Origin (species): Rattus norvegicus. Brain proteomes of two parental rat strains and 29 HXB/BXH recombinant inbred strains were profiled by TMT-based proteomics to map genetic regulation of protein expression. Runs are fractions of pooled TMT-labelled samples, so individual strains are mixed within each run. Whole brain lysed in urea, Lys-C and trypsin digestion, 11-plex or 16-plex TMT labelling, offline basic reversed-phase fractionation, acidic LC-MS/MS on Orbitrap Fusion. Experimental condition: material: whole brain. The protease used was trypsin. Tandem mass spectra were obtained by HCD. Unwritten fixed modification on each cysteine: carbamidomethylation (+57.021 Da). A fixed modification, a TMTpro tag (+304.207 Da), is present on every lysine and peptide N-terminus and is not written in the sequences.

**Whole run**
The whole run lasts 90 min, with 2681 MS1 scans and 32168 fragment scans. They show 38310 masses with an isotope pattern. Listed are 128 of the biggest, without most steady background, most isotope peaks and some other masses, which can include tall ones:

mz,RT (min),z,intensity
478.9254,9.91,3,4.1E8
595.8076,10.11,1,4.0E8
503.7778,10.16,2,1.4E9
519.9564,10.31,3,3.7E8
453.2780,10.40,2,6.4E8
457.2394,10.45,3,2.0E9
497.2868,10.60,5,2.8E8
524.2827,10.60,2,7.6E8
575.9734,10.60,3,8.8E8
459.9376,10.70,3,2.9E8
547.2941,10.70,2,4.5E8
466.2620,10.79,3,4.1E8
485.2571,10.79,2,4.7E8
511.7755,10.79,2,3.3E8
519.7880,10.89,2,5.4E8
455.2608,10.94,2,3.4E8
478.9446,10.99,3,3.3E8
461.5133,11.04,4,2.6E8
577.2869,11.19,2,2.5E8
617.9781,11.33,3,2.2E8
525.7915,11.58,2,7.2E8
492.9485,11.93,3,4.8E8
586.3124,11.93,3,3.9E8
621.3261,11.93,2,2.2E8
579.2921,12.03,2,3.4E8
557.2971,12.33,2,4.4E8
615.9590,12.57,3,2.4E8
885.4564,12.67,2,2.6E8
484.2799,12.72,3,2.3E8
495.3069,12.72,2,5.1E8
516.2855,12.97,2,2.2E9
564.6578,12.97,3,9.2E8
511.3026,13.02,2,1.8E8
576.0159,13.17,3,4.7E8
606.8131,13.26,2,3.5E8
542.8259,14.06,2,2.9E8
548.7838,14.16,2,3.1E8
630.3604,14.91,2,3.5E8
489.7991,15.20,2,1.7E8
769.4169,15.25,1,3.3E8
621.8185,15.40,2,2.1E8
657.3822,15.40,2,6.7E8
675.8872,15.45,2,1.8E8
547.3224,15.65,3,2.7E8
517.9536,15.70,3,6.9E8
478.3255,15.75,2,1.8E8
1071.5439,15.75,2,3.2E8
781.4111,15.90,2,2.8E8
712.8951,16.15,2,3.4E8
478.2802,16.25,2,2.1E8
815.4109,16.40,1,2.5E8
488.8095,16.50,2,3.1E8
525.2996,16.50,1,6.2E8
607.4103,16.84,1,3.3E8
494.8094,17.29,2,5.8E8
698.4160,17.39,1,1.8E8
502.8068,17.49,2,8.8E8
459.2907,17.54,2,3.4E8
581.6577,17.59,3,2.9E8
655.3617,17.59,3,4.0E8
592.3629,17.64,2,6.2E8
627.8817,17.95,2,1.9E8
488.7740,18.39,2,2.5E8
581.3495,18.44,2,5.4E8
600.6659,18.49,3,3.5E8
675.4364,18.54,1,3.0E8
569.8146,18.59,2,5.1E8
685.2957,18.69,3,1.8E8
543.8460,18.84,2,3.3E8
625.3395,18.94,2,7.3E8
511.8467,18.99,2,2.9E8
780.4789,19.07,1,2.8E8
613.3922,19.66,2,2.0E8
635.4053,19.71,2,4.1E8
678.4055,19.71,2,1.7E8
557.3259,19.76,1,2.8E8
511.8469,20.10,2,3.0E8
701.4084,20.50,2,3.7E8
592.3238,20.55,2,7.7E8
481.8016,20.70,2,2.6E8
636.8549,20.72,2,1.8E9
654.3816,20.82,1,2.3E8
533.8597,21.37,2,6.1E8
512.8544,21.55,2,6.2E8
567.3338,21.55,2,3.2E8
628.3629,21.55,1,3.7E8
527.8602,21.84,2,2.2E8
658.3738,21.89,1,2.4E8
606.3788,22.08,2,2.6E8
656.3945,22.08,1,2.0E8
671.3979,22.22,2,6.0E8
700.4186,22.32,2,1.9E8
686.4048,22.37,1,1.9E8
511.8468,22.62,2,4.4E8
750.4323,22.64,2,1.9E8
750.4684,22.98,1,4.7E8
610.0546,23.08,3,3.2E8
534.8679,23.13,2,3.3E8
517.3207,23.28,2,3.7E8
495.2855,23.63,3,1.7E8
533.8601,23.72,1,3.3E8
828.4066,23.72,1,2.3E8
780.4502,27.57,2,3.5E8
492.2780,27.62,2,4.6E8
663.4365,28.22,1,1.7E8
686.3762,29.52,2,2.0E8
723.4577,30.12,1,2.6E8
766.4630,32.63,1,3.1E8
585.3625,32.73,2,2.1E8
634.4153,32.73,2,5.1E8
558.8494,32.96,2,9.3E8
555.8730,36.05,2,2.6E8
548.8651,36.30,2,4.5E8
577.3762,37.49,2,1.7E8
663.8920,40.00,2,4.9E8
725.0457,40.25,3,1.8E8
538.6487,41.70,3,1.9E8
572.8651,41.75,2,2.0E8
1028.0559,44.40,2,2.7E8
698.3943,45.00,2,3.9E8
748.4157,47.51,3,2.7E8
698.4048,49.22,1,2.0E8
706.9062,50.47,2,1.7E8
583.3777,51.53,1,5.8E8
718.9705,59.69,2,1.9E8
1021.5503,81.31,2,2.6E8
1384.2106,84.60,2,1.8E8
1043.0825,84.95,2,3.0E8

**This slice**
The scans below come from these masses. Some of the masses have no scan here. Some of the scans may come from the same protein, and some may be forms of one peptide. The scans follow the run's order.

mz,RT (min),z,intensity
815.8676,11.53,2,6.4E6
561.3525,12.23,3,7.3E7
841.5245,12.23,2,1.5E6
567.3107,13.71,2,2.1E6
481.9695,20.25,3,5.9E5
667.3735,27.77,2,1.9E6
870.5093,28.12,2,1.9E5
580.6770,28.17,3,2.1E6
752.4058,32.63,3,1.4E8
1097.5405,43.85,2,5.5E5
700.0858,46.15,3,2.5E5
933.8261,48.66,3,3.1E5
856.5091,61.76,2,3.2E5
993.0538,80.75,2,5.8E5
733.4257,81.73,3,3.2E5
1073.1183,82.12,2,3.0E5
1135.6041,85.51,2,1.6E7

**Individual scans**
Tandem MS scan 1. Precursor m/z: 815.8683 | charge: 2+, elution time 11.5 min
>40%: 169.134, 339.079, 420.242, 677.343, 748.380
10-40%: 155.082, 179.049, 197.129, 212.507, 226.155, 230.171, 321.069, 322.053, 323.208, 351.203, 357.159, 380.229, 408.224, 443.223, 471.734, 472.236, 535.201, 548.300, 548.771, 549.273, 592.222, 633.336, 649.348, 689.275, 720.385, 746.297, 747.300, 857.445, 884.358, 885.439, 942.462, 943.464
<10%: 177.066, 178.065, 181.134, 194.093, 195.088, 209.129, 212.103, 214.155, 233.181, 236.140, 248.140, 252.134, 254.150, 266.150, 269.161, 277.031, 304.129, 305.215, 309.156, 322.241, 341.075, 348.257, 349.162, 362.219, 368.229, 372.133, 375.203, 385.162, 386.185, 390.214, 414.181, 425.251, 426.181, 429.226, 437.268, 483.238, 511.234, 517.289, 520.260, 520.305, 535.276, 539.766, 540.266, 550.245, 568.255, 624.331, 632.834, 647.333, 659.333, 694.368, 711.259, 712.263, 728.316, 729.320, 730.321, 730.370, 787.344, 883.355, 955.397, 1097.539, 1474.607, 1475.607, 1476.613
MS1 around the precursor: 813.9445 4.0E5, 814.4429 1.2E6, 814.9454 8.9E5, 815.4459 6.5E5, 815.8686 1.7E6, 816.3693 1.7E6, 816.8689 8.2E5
Shortlist:
  DQEAHGPGPVCC	firm, 99%
Ion assignments: 155.08 = int. GP | 169.13 = int. PV-CO | 179.05 = y1 | 195.09 = int. HG | 197.13 = int. PV | 212.10 = int. GPG | 252.13 = int. PGP | 254.15 = int. GPV | 305.22 = intact tag | 309.16 = int. GPGP | 321.07 = y2-H2O | 339.08 = y2 | 349.16 = int. HGPG | 351.20 = int. PGPV | 357.16 = int. PVC | 414.18 = int. GPVC | 420.24 = b1 | 471.73 = b6++ | 472.24 = b6++ isotope | 511.23 = int. PGPVC | 520.26 = b7++ | 520.31 = a2 | 535.20 = y4 | 539.77 = b8-H2O++ | 540.27 = b8-H2O++ isotope | 548.30 = b2 | 548.77 = b8++ | 549.27 = b8++ isotope | 592.22 = y5 | 649.35 = a3 | 659.33 = b3-H2O | 677.34 = b3 | 689.28 = y6 | 720.39 = a4 | 730.37 = b4-H2O | 746.30 = y7 | 748.38 = b4 | 857.45 = a5 | 883.36 = y8 | 885.44 = b5 | 942.46 = b6 | 943.46 = b6 isotope

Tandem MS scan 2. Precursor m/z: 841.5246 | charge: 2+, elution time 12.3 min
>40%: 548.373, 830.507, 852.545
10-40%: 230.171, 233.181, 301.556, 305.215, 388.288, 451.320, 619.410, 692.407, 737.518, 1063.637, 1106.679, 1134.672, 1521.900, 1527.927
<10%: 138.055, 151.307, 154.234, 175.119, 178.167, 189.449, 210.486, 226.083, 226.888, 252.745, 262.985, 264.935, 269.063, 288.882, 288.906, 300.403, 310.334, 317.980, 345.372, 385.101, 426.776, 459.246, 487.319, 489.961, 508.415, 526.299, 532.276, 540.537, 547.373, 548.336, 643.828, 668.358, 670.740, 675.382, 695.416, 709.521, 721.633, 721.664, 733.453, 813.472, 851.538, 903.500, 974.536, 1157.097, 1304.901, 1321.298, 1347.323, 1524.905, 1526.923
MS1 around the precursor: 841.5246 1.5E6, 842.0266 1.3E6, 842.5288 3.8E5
Shortlist:
  KDPNAPK	firm, 99%
Ion assignments: 305.22 = intact tag | 451.32 = y1 | 548.37 = y2 | 619.41 = y3 | 709.52 = a1 | 733.45 = y4 | 737.52 = b1 | 813.47 = y5-NH3 | 830.51 = y5 | 852.55 = b2 | 1063.64 = b4 | 1106.68 = a5 | 1134.67 = b5

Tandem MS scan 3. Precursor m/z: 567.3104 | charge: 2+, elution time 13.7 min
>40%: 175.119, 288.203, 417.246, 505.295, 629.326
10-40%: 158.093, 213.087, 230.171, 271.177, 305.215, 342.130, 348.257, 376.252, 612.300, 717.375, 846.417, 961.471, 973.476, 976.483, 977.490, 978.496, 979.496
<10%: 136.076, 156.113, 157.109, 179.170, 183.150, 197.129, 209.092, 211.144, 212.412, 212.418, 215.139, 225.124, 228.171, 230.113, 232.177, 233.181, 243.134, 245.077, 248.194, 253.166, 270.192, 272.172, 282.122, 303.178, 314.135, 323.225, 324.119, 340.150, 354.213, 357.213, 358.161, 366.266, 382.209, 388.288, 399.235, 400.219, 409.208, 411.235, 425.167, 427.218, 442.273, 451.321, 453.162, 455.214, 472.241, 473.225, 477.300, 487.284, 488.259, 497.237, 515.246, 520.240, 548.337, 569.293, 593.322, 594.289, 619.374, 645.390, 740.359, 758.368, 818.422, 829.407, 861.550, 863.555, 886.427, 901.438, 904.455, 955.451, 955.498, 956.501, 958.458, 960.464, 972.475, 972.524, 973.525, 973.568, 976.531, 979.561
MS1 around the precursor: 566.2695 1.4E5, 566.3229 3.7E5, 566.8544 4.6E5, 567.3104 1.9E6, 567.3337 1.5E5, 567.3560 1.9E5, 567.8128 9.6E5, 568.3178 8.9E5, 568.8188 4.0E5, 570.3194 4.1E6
Shortlist:
  AEPDELR	good, 90%
Ion assignments: 157.11 = y1-H2O | 158.09 = y1-NH3 | 175.12 = y1 | 213.09 = int. PD | 215.14 = int. EL-CO | 225.12 = int. EL-H2O | 243.13 = int. EL | 245.08 = int. DE | 270.19 = y2-H2O | 271.18 = y2-NH3 | 288.20 = y2 | 305.22 = intact tag | 324.12 = int. EPD-H2O | 340.15 = int. DEL-H2O | 342.13 = int. EPD | 348.26 = a1 | 358.16 = int. DEL | 376.25 = b1 | 399.24 = y3-H2O | 400.22 = y3-NH3 | 417.25 = y3 | 455.21 = int. PDEL | 477.30 = a2 | 487.28 = b2-H2O | 505.30 = b2 | 515.25 = y4-NH3 | 612.30 = y5-NH3 | 629.33 = y5 | 717.38 = b4 | 740.36 = y6-H2O | 758.37 = y6 | 818.42 = a5 | 846.42 = b5

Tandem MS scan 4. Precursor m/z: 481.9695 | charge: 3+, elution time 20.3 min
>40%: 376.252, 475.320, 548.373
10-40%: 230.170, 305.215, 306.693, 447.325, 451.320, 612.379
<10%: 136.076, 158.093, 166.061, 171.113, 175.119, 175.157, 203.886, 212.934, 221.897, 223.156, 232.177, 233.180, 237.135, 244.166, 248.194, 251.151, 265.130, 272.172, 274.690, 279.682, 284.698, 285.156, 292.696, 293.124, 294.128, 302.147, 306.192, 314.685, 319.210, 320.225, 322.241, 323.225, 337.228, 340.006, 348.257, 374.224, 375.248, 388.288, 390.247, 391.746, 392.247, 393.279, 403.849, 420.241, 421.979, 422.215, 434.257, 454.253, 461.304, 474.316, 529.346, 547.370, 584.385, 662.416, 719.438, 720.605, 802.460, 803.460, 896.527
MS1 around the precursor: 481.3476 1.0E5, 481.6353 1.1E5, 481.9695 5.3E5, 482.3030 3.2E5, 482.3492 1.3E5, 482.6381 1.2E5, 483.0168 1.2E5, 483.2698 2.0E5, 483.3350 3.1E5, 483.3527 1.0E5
Shortlist:
  AVHIGNPK	firm, 99%
Ion assignments: 171.11 = int. IG | 223.16 = int. HI-CO | 237.14 = int. VH | 251.15 = int. HI | 274.69 = y2++ | 285.16 = int. IGN | 305.22 = intact tag | 306.69 = b3++ | 348.26 = a1 | 376.25 = b1 | 391.75 = b5++ | 422.22 = int. HIGN | 447.33 = a2 | 451.32 = y1 | 475.32 = b2 | 548.37 = y2 | 584.39 = a3 | 612.38 = b3 | 662.42 = y3 | 719.44 = y4 | 896.53 = b6

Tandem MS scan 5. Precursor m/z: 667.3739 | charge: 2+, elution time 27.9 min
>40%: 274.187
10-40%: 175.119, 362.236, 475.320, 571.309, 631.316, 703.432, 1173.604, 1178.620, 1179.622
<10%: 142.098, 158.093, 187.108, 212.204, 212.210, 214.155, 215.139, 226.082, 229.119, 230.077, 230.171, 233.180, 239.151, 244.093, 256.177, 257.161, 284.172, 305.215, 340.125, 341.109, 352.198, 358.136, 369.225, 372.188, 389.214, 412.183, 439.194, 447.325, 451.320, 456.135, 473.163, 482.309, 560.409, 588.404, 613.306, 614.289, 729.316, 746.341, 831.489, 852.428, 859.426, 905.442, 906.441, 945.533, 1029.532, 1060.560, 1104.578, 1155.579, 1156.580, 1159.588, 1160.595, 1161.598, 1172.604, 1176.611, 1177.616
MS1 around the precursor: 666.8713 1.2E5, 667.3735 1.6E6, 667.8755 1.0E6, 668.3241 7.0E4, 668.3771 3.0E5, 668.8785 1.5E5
Shortlist:
  GILDQNDVR	firm, 99%
Ion assignments: 158.09 = y1-NH3 | 175.12 = y1 | 229.12 = int. LD | 230.08 = int. ND | 244.09 = int. DQ | 256.18 = y2-H2O | 257.16 = y2-NH3 | 274.19 = y2 | 305.22 = intact tag | 358.14 = int. DQN | 362.24 = b1 | 372.19 = y3-NH3 | 389.21 = y3 | 447.33 = a2 | 473.16 = int. DQND | 475.32 = b2 | 560.41 = a3 | 588.40 = b3 | 613.31 = y5-H2O | 614.29 = y5-NH3 | 631.32 = y5 | 703.43 = b4 | 729.32 = y6-NH3 | 746.34 = y6 | 831.49 = b5 | 859.43 = y7 | 945.53 = b6 | 1060.56 = b7

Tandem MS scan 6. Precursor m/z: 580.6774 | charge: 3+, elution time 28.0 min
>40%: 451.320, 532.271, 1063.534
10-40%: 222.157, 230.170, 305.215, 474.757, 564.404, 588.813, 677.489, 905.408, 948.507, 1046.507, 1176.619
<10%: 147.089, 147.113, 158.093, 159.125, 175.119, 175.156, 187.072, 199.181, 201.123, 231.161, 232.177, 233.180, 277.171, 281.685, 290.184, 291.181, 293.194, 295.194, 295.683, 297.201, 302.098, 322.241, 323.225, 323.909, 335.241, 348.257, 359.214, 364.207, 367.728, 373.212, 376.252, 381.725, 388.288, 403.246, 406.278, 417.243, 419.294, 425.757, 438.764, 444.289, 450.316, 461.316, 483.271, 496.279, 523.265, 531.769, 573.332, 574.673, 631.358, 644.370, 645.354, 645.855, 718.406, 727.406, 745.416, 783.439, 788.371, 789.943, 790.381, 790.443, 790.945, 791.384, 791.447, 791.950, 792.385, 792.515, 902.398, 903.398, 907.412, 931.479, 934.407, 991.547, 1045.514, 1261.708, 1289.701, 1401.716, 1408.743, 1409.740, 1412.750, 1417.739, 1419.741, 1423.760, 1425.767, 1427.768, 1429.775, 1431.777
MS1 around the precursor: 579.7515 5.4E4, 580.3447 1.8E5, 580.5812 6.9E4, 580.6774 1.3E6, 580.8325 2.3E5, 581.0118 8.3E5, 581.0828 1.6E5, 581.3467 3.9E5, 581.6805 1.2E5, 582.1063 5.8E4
Shortlist:
  REATADDLIK	firm, 99%
Ion assignments: 187.07 = int. AD | 231.16 = b1++ | 295.68 = b2++ | 302.10 = int. ADD | 305.22 = intact tag | 373.21 = b4-NH3++ | 381.73 = b4++ | 417.24 = b5++ | 451.32 = y1 | 461.32 = b1 | 474.76 = b6++ | 523.27 = b7-H2O++ | 532.27 = b7++ | 564.40 = y2 | 573.33 = b2-NH3 | 574.67 = parent-H2O+++ | 588.81 = b8++ | 631.36 = y9-H2O++ | 644.37 = b3-NH3 | 645.35 = b9++ | 645.86 = b9++ isotope | 677.49 = y3 | 745.42 = b4-NH3 | 792.52 = y4 | 931.48 = b6-NH3 | 948.51 = b6 | 1045.51 = b7-H2O | 1046.51 = b7-NH3 | 1063.53 = b7 | 1176.62 = b8 | 1261.71 = a9 | 1289.70 = b9

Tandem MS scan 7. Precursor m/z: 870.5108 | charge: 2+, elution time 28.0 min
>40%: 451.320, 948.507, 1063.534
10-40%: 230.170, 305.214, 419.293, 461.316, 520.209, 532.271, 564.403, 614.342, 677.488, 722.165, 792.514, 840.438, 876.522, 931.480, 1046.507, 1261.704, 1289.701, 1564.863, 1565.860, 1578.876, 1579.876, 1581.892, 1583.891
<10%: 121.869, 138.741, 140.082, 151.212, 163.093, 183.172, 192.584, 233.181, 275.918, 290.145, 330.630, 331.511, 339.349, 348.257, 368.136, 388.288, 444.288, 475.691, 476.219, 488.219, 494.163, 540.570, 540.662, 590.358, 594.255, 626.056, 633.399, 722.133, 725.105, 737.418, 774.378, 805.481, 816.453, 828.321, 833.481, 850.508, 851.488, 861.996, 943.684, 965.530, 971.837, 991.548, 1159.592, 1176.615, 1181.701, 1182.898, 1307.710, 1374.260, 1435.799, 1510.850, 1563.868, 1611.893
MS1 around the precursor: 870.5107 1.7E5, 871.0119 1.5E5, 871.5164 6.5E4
The same neutral mass as scan 6, at another charge and at about the same time. The peaks in common include scan 6's b7, b7++, b8, b9, y1, y2, y3 and y4.
Shortlist:
  REATADDLIK	firm, 99%
Ion assignments: 305.21 = intact tag | 451.32 = y1 | 461.32 = b1 | 532.27 = b7++ | 564.40 = y2 | 590.36 = b2 | 633.40 = a3 | 677.49 = y3 | 792.51 = y4 | 805.48 = a5 | 816.45 = b5-NH3 | 833.48 = b5 | 862.00 = parent-NH3++ | 931.48 = b6-NH3 | 948.51 = b6 | 1046.51 = b7-NH3 | 1063.53 = b7 | 1159.59 = b8-NH3 | 1176.62 = b8 | 1261.70 = y9-H2O | 1289.70 = b9

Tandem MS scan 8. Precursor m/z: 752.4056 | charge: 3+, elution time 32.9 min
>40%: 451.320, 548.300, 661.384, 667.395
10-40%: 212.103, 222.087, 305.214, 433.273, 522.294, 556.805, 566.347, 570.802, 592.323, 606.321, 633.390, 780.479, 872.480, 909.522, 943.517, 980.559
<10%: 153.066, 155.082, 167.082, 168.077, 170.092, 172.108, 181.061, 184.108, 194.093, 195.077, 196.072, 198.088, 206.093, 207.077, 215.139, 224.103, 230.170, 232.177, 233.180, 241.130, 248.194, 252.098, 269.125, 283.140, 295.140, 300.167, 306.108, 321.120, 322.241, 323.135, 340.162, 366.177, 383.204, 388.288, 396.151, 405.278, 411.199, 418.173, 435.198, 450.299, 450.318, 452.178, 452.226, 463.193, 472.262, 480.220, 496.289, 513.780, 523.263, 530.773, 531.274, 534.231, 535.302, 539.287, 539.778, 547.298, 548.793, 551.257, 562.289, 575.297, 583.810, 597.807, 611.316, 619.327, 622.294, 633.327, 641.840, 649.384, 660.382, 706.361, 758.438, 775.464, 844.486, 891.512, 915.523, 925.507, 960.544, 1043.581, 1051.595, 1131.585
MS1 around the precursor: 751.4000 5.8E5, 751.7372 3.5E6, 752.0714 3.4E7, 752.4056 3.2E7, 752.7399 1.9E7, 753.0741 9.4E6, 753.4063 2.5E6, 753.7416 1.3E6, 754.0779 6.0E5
Shortlist:
  QDLPNAM(+15.99)NAAEITDK	good, 90%
Ion assignments: 184.11 = int. PN-CO | 212.10 = int. PN | 215.14 = int. IT | 283.14 = int. PNA | 305.21 = intact tag | 405.28 = a1 | 433.27 = b1 | 451.32 = y1 | 531.27 = b2-NH3 | 548.30 = b2 | 566.35 = y2 | 633.39 = a3 | 649.38 = y3-H2O | 661.38 = b3 | 667.40 = y3 | 758.44 = b4 | 780.48 = y4 | 844.49 = a5 | 872.48 = b5 | 891.51 = y5-H2O | 909.52 = y5 | 915.52 = a6 | 925.51 = b6-H2O | 943.52 = b6 | 980.56 = y6 | 1051.60 = y7

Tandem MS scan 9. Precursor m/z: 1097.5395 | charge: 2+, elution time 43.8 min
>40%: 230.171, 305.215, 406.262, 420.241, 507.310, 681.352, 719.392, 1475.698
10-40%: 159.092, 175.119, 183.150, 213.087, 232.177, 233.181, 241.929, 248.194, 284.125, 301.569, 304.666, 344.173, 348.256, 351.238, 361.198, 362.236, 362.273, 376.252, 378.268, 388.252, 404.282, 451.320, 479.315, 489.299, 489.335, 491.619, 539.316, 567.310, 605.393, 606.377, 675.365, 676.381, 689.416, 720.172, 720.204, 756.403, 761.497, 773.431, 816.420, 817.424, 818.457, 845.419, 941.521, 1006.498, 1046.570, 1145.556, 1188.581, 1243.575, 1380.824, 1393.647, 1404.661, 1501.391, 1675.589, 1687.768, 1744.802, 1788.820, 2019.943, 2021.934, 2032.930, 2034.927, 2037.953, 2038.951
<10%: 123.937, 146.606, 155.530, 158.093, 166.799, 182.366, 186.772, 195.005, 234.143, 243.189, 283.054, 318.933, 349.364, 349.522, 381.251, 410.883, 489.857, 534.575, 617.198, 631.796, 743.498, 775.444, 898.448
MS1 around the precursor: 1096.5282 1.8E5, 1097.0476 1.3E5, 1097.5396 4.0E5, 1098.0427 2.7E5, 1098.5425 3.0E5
Shortlist:
  TTPDASESCPAPLTTWR	firm, 99%
Ion assignments: 158.09 = y1-NH3 | 159.09 = Imm-W | 175.12 = y1 | 284.13 = int. PDA | 305.22 = intact tag | 344.17 = y2-NH3 | 361.20 = y2 | 378.27 = a1 | 406.26 = b1 | 479.32 = a2 | 489.30 = b2-H2O | 507.31 = b2 | 676.38 = y5 | 719.39 = b4 | 756.40 = y6-NH3 | 773.43 = y6 | 941.52 = y8 | 1006.50 = b7 | 1188.58 = y10 | 1404.66 = y12 | 1475.70 = y13 | 1687.77 = y15 | 1788.82 = y16

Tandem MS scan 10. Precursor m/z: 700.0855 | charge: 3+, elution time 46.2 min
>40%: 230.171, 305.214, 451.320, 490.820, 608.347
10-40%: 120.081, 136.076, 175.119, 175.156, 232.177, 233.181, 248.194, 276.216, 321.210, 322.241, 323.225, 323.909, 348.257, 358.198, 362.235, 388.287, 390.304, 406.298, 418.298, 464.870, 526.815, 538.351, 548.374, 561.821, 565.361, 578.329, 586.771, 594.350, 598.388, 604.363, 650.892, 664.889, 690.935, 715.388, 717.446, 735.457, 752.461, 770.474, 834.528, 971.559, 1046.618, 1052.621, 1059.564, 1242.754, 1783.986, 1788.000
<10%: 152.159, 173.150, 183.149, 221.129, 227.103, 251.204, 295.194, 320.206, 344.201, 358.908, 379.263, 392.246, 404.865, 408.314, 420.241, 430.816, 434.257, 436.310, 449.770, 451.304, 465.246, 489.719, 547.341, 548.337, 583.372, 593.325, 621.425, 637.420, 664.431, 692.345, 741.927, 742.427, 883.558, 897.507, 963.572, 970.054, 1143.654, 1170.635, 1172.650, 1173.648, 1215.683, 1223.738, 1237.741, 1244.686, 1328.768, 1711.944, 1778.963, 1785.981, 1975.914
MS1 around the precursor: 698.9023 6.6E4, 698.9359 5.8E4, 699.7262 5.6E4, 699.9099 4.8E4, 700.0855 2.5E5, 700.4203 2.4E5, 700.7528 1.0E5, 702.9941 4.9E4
Shortlist:
  GKEEYIATFK	firm, 99%
Ion assignments: 120.08 = Imm-F | 136.08 = Imm-Y | 305.21 = intact tag | 362.24 = b1 | 451.32 = y1 | 526.82 = b4++ | 598.39 = y2 | 608.35 = b5++ | 664.89 = b6++ | 741.93 = b8-H2O++ | 742.43 = b8-H2O++ isotope | 752.46 = y4-H2O | 770.47 = y4 | 883.56 = y5 | 1046.62 = y6 | 1052.62 = b4 | 1215.68 = b5 | 1328.77 = b6

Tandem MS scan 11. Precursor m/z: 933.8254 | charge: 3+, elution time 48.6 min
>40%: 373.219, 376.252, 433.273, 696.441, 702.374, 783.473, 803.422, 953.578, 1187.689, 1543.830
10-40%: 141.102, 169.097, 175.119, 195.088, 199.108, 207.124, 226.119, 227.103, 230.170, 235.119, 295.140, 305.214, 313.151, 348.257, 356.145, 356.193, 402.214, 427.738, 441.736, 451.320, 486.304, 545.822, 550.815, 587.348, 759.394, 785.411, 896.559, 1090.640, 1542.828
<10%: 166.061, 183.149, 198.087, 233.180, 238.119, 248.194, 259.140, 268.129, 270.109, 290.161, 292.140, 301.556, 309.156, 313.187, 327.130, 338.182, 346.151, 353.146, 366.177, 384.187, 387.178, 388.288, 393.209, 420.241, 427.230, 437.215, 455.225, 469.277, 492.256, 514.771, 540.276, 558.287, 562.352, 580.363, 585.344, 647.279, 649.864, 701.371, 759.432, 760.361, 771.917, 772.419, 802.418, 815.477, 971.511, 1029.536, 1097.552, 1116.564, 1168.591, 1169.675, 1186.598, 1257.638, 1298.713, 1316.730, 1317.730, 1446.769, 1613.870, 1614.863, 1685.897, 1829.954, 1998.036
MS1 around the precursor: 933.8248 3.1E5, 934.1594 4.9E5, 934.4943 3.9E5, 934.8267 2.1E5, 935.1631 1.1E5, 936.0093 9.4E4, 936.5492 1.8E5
Shortlist:
  AGPGDTPAGSAAPEEPHGLSPLLPTR	firm, 99%
Ion assignments: 141.10 = int. PA-CO | 169.10 = int. PA | 175.12 = y1 | 195.09 = int. HG | 199.11 = int. TP | 207.12 = int. PH-CO | 226.12 = int. PAG | 227.10 = int. PE | 235.12 = int. PH | 259.14 = y2-NH3 | 270.11 = int. PGD | 292.14 = int. PHG | 305.21 = intact tag | 313.15 = int. PAGS | 327.13 = int. GPGD | 348.26 = a1 | 356.15 = int. PEE | 356.19 = y3-NH3 | 373.22 = y3 | 376.25 = b1 | 384.19 = int. PAGSA | 433.27 = b2 | 455.23 = int. PAGSAA | 469.28 = y4-NH3 | 486.30 = y4 | 492.26 = int. PHGLS | 545.82 = y10++ | 585.34 = y11-H2O++ | 587.35 = b4 | 647.28 = int. PEEPHG | 649.86 = y12-H2O++ | 696.44 = y6 | 702.37 = b5 | 771.92 = y14++ | 772.42 = y14++ isotope | 783.47 = y7 | 785.41 = b6-H2O | 803.42 = b6 | 896.56 = y8 | 953.58 = y9 | 971.51 = b8 | 1090.64 = y10 | 1097.55 = b10-H2O | 1168.59 = b11-H2O | 1169.68 = y11-H2O | 1186.60 = b11 | 1187.69 = y11 | 1257.64 = b12 | 1298.71 = y12-H2O | 1316.73 = y12 | 1317.73 = y12 isotope | 1542.83 = y14 | 1543.83 = y14 isotope | 1613.87 = y15 | 1614.86 = y15 isotope

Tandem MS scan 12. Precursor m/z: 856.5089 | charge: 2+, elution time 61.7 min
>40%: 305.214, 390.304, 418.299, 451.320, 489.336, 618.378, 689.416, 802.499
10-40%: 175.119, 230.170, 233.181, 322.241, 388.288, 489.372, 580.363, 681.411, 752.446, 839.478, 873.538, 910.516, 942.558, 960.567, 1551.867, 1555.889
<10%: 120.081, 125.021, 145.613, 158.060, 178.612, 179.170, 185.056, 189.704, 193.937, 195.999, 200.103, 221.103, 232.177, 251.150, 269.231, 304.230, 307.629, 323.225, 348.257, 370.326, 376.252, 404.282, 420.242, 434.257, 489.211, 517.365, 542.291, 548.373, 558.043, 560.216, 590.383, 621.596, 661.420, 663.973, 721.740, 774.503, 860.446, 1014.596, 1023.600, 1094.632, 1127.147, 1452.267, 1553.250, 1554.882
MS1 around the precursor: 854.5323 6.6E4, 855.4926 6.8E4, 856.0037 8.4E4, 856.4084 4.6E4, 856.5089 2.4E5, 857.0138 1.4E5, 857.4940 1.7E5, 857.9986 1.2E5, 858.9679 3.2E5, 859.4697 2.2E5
Shortlist:
  LAEALASATEK	firm, 99%
Ion assignments: 305.21 = intact tag | 390.30 = a1 | 418.30 = b1 | 420.24 = y5++ | 451.32 = y1 | 489.34 = b2 | 580.36 = y2 | 590.38 = a3 | 618.38 = b3 | 661.42 = a4 | 681.41 = y3 | 689.42 = b4 | 752.45 = y4 | 774.50 = a5 | 802.50 = b5 | 839.48 = y5 | 873.54 = b6 | 910.52 = y6 | 942.56 = b7-H2O | 960.57 = b7 | 1023.60 = y7 | 1094.63 = y8

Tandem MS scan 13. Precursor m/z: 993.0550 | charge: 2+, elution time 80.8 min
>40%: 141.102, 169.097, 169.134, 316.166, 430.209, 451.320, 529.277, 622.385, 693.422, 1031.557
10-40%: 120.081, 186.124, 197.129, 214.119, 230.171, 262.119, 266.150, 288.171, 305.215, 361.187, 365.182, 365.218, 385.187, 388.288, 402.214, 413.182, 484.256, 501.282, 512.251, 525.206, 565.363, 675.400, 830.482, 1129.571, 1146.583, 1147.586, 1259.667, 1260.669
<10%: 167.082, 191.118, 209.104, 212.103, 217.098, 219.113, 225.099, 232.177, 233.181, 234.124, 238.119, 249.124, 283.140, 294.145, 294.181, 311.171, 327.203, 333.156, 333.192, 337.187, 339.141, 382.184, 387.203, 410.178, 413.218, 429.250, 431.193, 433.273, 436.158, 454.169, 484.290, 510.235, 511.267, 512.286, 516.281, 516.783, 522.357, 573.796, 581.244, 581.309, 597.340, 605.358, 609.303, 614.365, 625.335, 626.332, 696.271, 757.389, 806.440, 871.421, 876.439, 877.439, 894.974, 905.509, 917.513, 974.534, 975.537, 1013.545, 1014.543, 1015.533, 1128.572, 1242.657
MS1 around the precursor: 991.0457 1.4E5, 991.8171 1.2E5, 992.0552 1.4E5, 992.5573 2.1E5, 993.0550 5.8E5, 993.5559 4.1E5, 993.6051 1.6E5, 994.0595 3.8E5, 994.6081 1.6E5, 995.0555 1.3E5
Shortlist:
  GALEMVQMAVEAK	good, 90%
Ion assignments: 305.22 = intact tag | 433.27 = b2 | 451.32 = y1 | 522.36 = y2 | 675.40 = b4 | 806.44 = b5 | 905.51 = b6 | 1147.59 = b8-NH3

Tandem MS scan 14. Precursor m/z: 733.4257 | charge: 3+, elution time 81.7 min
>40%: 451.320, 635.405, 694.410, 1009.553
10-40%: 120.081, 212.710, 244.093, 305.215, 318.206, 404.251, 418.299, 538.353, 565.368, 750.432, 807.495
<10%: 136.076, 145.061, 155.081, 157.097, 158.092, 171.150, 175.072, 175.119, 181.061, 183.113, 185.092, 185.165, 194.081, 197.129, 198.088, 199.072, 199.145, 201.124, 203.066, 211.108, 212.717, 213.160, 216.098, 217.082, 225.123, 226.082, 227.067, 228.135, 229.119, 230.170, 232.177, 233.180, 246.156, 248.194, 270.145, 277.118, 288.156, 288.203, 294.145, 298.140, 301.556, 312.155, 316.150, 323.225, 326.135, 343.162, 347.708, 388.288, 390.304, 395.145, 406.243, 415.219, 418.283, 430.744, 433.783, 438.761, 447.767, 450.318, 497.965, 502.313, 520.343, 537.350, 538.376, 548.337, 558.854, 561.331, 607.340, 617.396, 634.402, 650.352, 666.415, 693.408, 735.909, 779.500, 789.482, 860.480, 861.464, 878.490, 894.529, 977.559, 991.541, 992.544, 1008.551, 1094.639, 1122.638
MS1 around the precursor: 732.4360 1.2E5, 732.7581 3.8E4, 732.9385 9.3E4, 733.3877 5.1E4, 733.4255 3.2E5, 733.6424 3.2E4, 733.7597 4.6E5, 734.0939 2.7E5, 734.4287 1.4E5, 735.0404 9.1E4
Shortlist:
  LFEISDIVVQDPSK	firm, 99%
Ion assignments: 120.08 = Imm-F | 157.10 = int. PS-CO | 171.15 = int. VV-CO | 175.07 = int. SD-CO | 183.11 = int. IS-H2O | 185.09 = int. PS | 185.17 = int. IV-CO | 199.15 = int. VV | 201.12 = int. IS | 203.07 = int. SD | 213.16 = int. IV | 216.10 = int. QD-CO | 228.14 = int. VQ | 229.12 = int. DI | 244.09 = int. QD | 277.12 = int. FE | 298.14 = int. ISD-H2O | 305.22 = intact tag | 316.15 = int. ISD | 318.21 = y3++ | 343.16 = int. VQD | 390.30 = a1 | 415.22 = int. SDIV | 418.30 = b1 | 430.74 = y5-H2O++ | 451.32 = y1 | 520.34 = y2-H2O | 538.35 = y2 | 565.37 = b2 | 617.40 = y3-H2O | 635.41 = y3 | 666.42 = a3 | 694.41 = b3 | 750.43 = y4 | 779.50 = a4 | 789.48 = b4-H2O | 807.50 = b4 | 860.48 = y5-H2O | 861.46 = y5-NH3 | 878.49 = y5 | 894.53 = b5 | 977.56 = y6 | 991.54 = b6-H2O | 992.54 = b6-H2O isotope | 1009.55 = b6 | 1094.64 = a7 | 1122.64 = b7

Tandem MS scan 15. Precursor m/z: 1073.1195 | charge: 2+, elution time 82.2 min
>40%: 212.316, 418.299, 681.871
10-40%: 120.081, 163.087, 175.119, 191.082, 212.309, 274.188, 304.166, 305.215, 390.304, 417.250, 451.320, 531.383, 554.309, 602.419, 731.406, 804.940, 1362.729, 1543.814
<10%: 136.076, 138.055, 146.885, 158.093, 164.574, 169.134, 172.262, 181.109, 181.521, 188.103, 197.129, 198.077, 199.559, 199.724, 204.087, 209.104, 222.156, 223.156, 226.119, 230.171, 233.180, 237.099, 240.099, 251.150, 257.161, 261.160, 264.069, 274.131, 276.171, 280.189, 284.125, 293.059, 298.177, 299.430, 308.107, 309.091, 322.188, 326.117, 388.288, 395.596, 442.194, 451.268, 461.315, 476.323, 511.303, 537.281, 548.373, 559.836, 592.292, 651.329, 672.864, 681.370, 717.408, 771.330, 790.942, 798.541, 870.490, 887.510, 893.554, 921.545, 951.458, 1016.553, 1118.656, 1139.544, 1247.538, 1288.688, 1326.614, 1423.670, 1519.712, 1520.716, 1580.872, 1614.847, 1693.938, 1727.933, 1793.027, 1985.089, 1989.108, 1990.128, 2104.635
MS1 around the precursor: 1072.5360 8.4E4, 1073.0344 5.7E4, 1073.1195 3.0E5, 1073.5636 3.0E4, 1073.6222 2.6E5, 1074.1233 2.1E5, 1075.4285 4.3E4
Shortlist:
  ILAPVTTEENMQILLR	good, 90%
Ion assignments: 158.09 = y1-NH3 | 175.12 = y1 | 305.22 = intact tag | 390.30 = a1 | 418.30 = b1 | 531.38 = b2 | 602.42 = b3 | 798.54 = b5 | 870.49 = y7-NH3 | 887.51 = y7 | 1016.55 = y8 | 1543.81 = y13 | 1614.85 = y14 | 1727.93 = y15

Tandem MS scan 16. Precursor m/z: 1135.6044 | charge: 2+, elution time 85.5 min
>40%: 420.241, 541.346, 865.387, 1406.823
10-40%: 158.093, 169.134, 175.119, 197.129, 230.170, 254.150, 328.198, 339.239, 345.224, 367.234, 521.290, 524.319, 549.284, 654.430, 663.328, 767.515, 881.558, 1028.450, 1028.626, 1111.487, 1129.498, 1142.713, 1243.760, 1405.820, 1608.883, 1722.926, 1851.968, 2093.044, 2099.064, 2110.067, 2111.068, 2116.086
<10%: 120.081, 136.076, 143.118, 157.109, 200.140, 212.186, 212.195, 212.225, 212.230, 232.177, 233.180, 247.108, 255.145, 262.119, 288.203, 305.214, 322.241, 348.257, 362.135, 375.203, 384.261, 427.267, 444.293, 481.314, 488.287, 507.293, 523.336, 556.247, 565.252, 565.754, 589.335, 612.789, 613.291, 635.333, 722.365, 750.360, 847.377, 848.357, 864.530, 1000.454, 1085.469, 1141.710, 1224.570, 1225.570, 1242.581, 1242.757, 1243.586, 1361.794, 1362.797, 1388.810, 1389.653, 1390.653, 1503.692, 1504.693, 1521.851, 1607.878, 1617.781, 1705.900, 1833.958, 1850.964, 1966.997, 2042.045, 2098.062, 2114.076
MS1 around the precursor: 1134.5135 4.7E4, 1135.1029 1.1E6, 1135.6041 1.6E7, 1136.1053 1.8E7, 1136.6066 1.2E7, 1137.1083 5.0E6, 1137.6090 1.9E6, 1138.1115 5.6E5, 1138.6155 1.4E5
Shortlist:
  DENSDYTLFNLIPVGLR	firm, 99%
Ion assignments: 120.08 = Imm-F | 136.08 = Imm-Y | 157.11 = y1-H2O | 158.09 = y1-NH3 | 169.13 = int. PV-CO | 175.12 = y1 | 197.13 = int. PV | 254.15 = int. PVG | 262.12 = int. FN | 288.20 = y2 | 305.21 = intact tag | 328.20 = y3-NH3 | 345.22 = y3 | 367.23 = int. IPVG | 375.20 = int. LFN | 420.24 = b1 | 427.27 = y4-NH3 | 444.29 = y4 | 488.29 = int. LFNL | 521.29 = a2 | 524.32 = y5-NH3 | 541.35 = y5 | 549.28 = b2 | 635.33 = a3 | 654.43 = y6 | 663.33 = b3 | 722.37 = a4 | 750.36 = b4 | 767.52 = y7 | 847.38 = b5-H2O | 848.36 = b5-NH3 | 864.53 = y8-NH3 | 865.39 = b5 | 881.56 = y8 | 1000.45 = a6 | 1028.45 = b6 | 1028.63 = y9 | 1111.49 = b7-H2O | 1129.50 = b7 | 1141.71 = y10 | 1142.71 = y10 isotope | 1224.57 = b8-H2O | 1225.57 = b8-H2O isotope | 1242.58 = b8 | 1242.76 = y11 | 1243.59 = b8 isotope | 1389.65 = b9 | 1390.65 = b9 isotope | 1405.82 = y12 | 1503.69 = b10 | 1504.69 = b10 isotope | 1607.88 = y14 | 1850.96 = y16

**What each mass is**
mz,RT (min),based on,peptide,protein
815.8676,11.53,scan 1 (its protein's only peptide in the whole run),DQEAHGPGPVCC,Tecpr1 (rests on one peptide)
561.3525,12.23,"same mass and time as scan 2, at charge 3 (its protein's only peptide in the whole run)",KDPNAPK,Ssrp1 (or a close relative) (rests on one peptide)
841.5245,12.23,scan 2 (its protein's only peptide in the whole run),KDPNAPK,Ssrp1 (or a close relative) (rests on one peptide)
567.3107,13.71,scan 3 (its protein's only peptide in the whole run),AEPDELR,C2cd2 (rests on one peptide)
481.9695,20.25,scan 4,AVHIGNPK,Farsb
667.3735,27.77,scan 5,GILDQNDVR,Prxl2b
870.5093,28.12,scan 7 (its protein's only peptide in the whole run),REATADDLIK,Ddb1 (rests on one peptide)
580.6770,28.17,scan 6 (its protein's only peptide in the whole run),REATADDLIK,Ddb1 (rests on one peptide)
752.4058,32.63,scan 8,QDLPNAM(+15.99)NAAEITDK,Arf1 (or a close relative)
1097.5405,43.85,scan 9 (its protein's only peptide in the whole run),TTPDASESCPAPLTTWR,Camsap1 (rests on one peptide)
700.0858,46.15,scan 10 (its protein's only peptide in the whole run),GKEEYIATFK,Nrxn1 (rests on one peptide)
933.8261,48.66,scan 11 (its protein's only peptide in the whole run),AGPGDTPAGSAAPEEPHGLSPLLPTR,Kcnt1 (rests on one peptide)
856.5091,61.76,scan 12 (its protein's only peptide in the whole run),LAEALASATEK,Nudt16l1 (rests on one peptide)
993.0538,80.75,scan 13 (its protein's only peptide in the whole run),GALEMVQMAVEAK,Trappc3 (rests on one peptide)
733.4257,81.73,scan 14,LFEISDIVVQDPSK,Farsb
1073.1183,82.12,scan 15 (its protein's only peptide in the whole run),ILAPVTTEENMQILLR,Ric8b (rests on one peptide)
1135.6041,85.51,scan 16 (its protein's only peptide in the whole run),DENSDYTLFNLIPVGLR,Fgf12 (rests on one peptide)

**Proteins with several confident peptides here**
- Scans 4 and 14: 2 peptides of Phenylalanine--tRNA ligase beta subunit (Farsb, Q68FT7). These scans cover residues 436-443 and 474-487 of its 589 residues.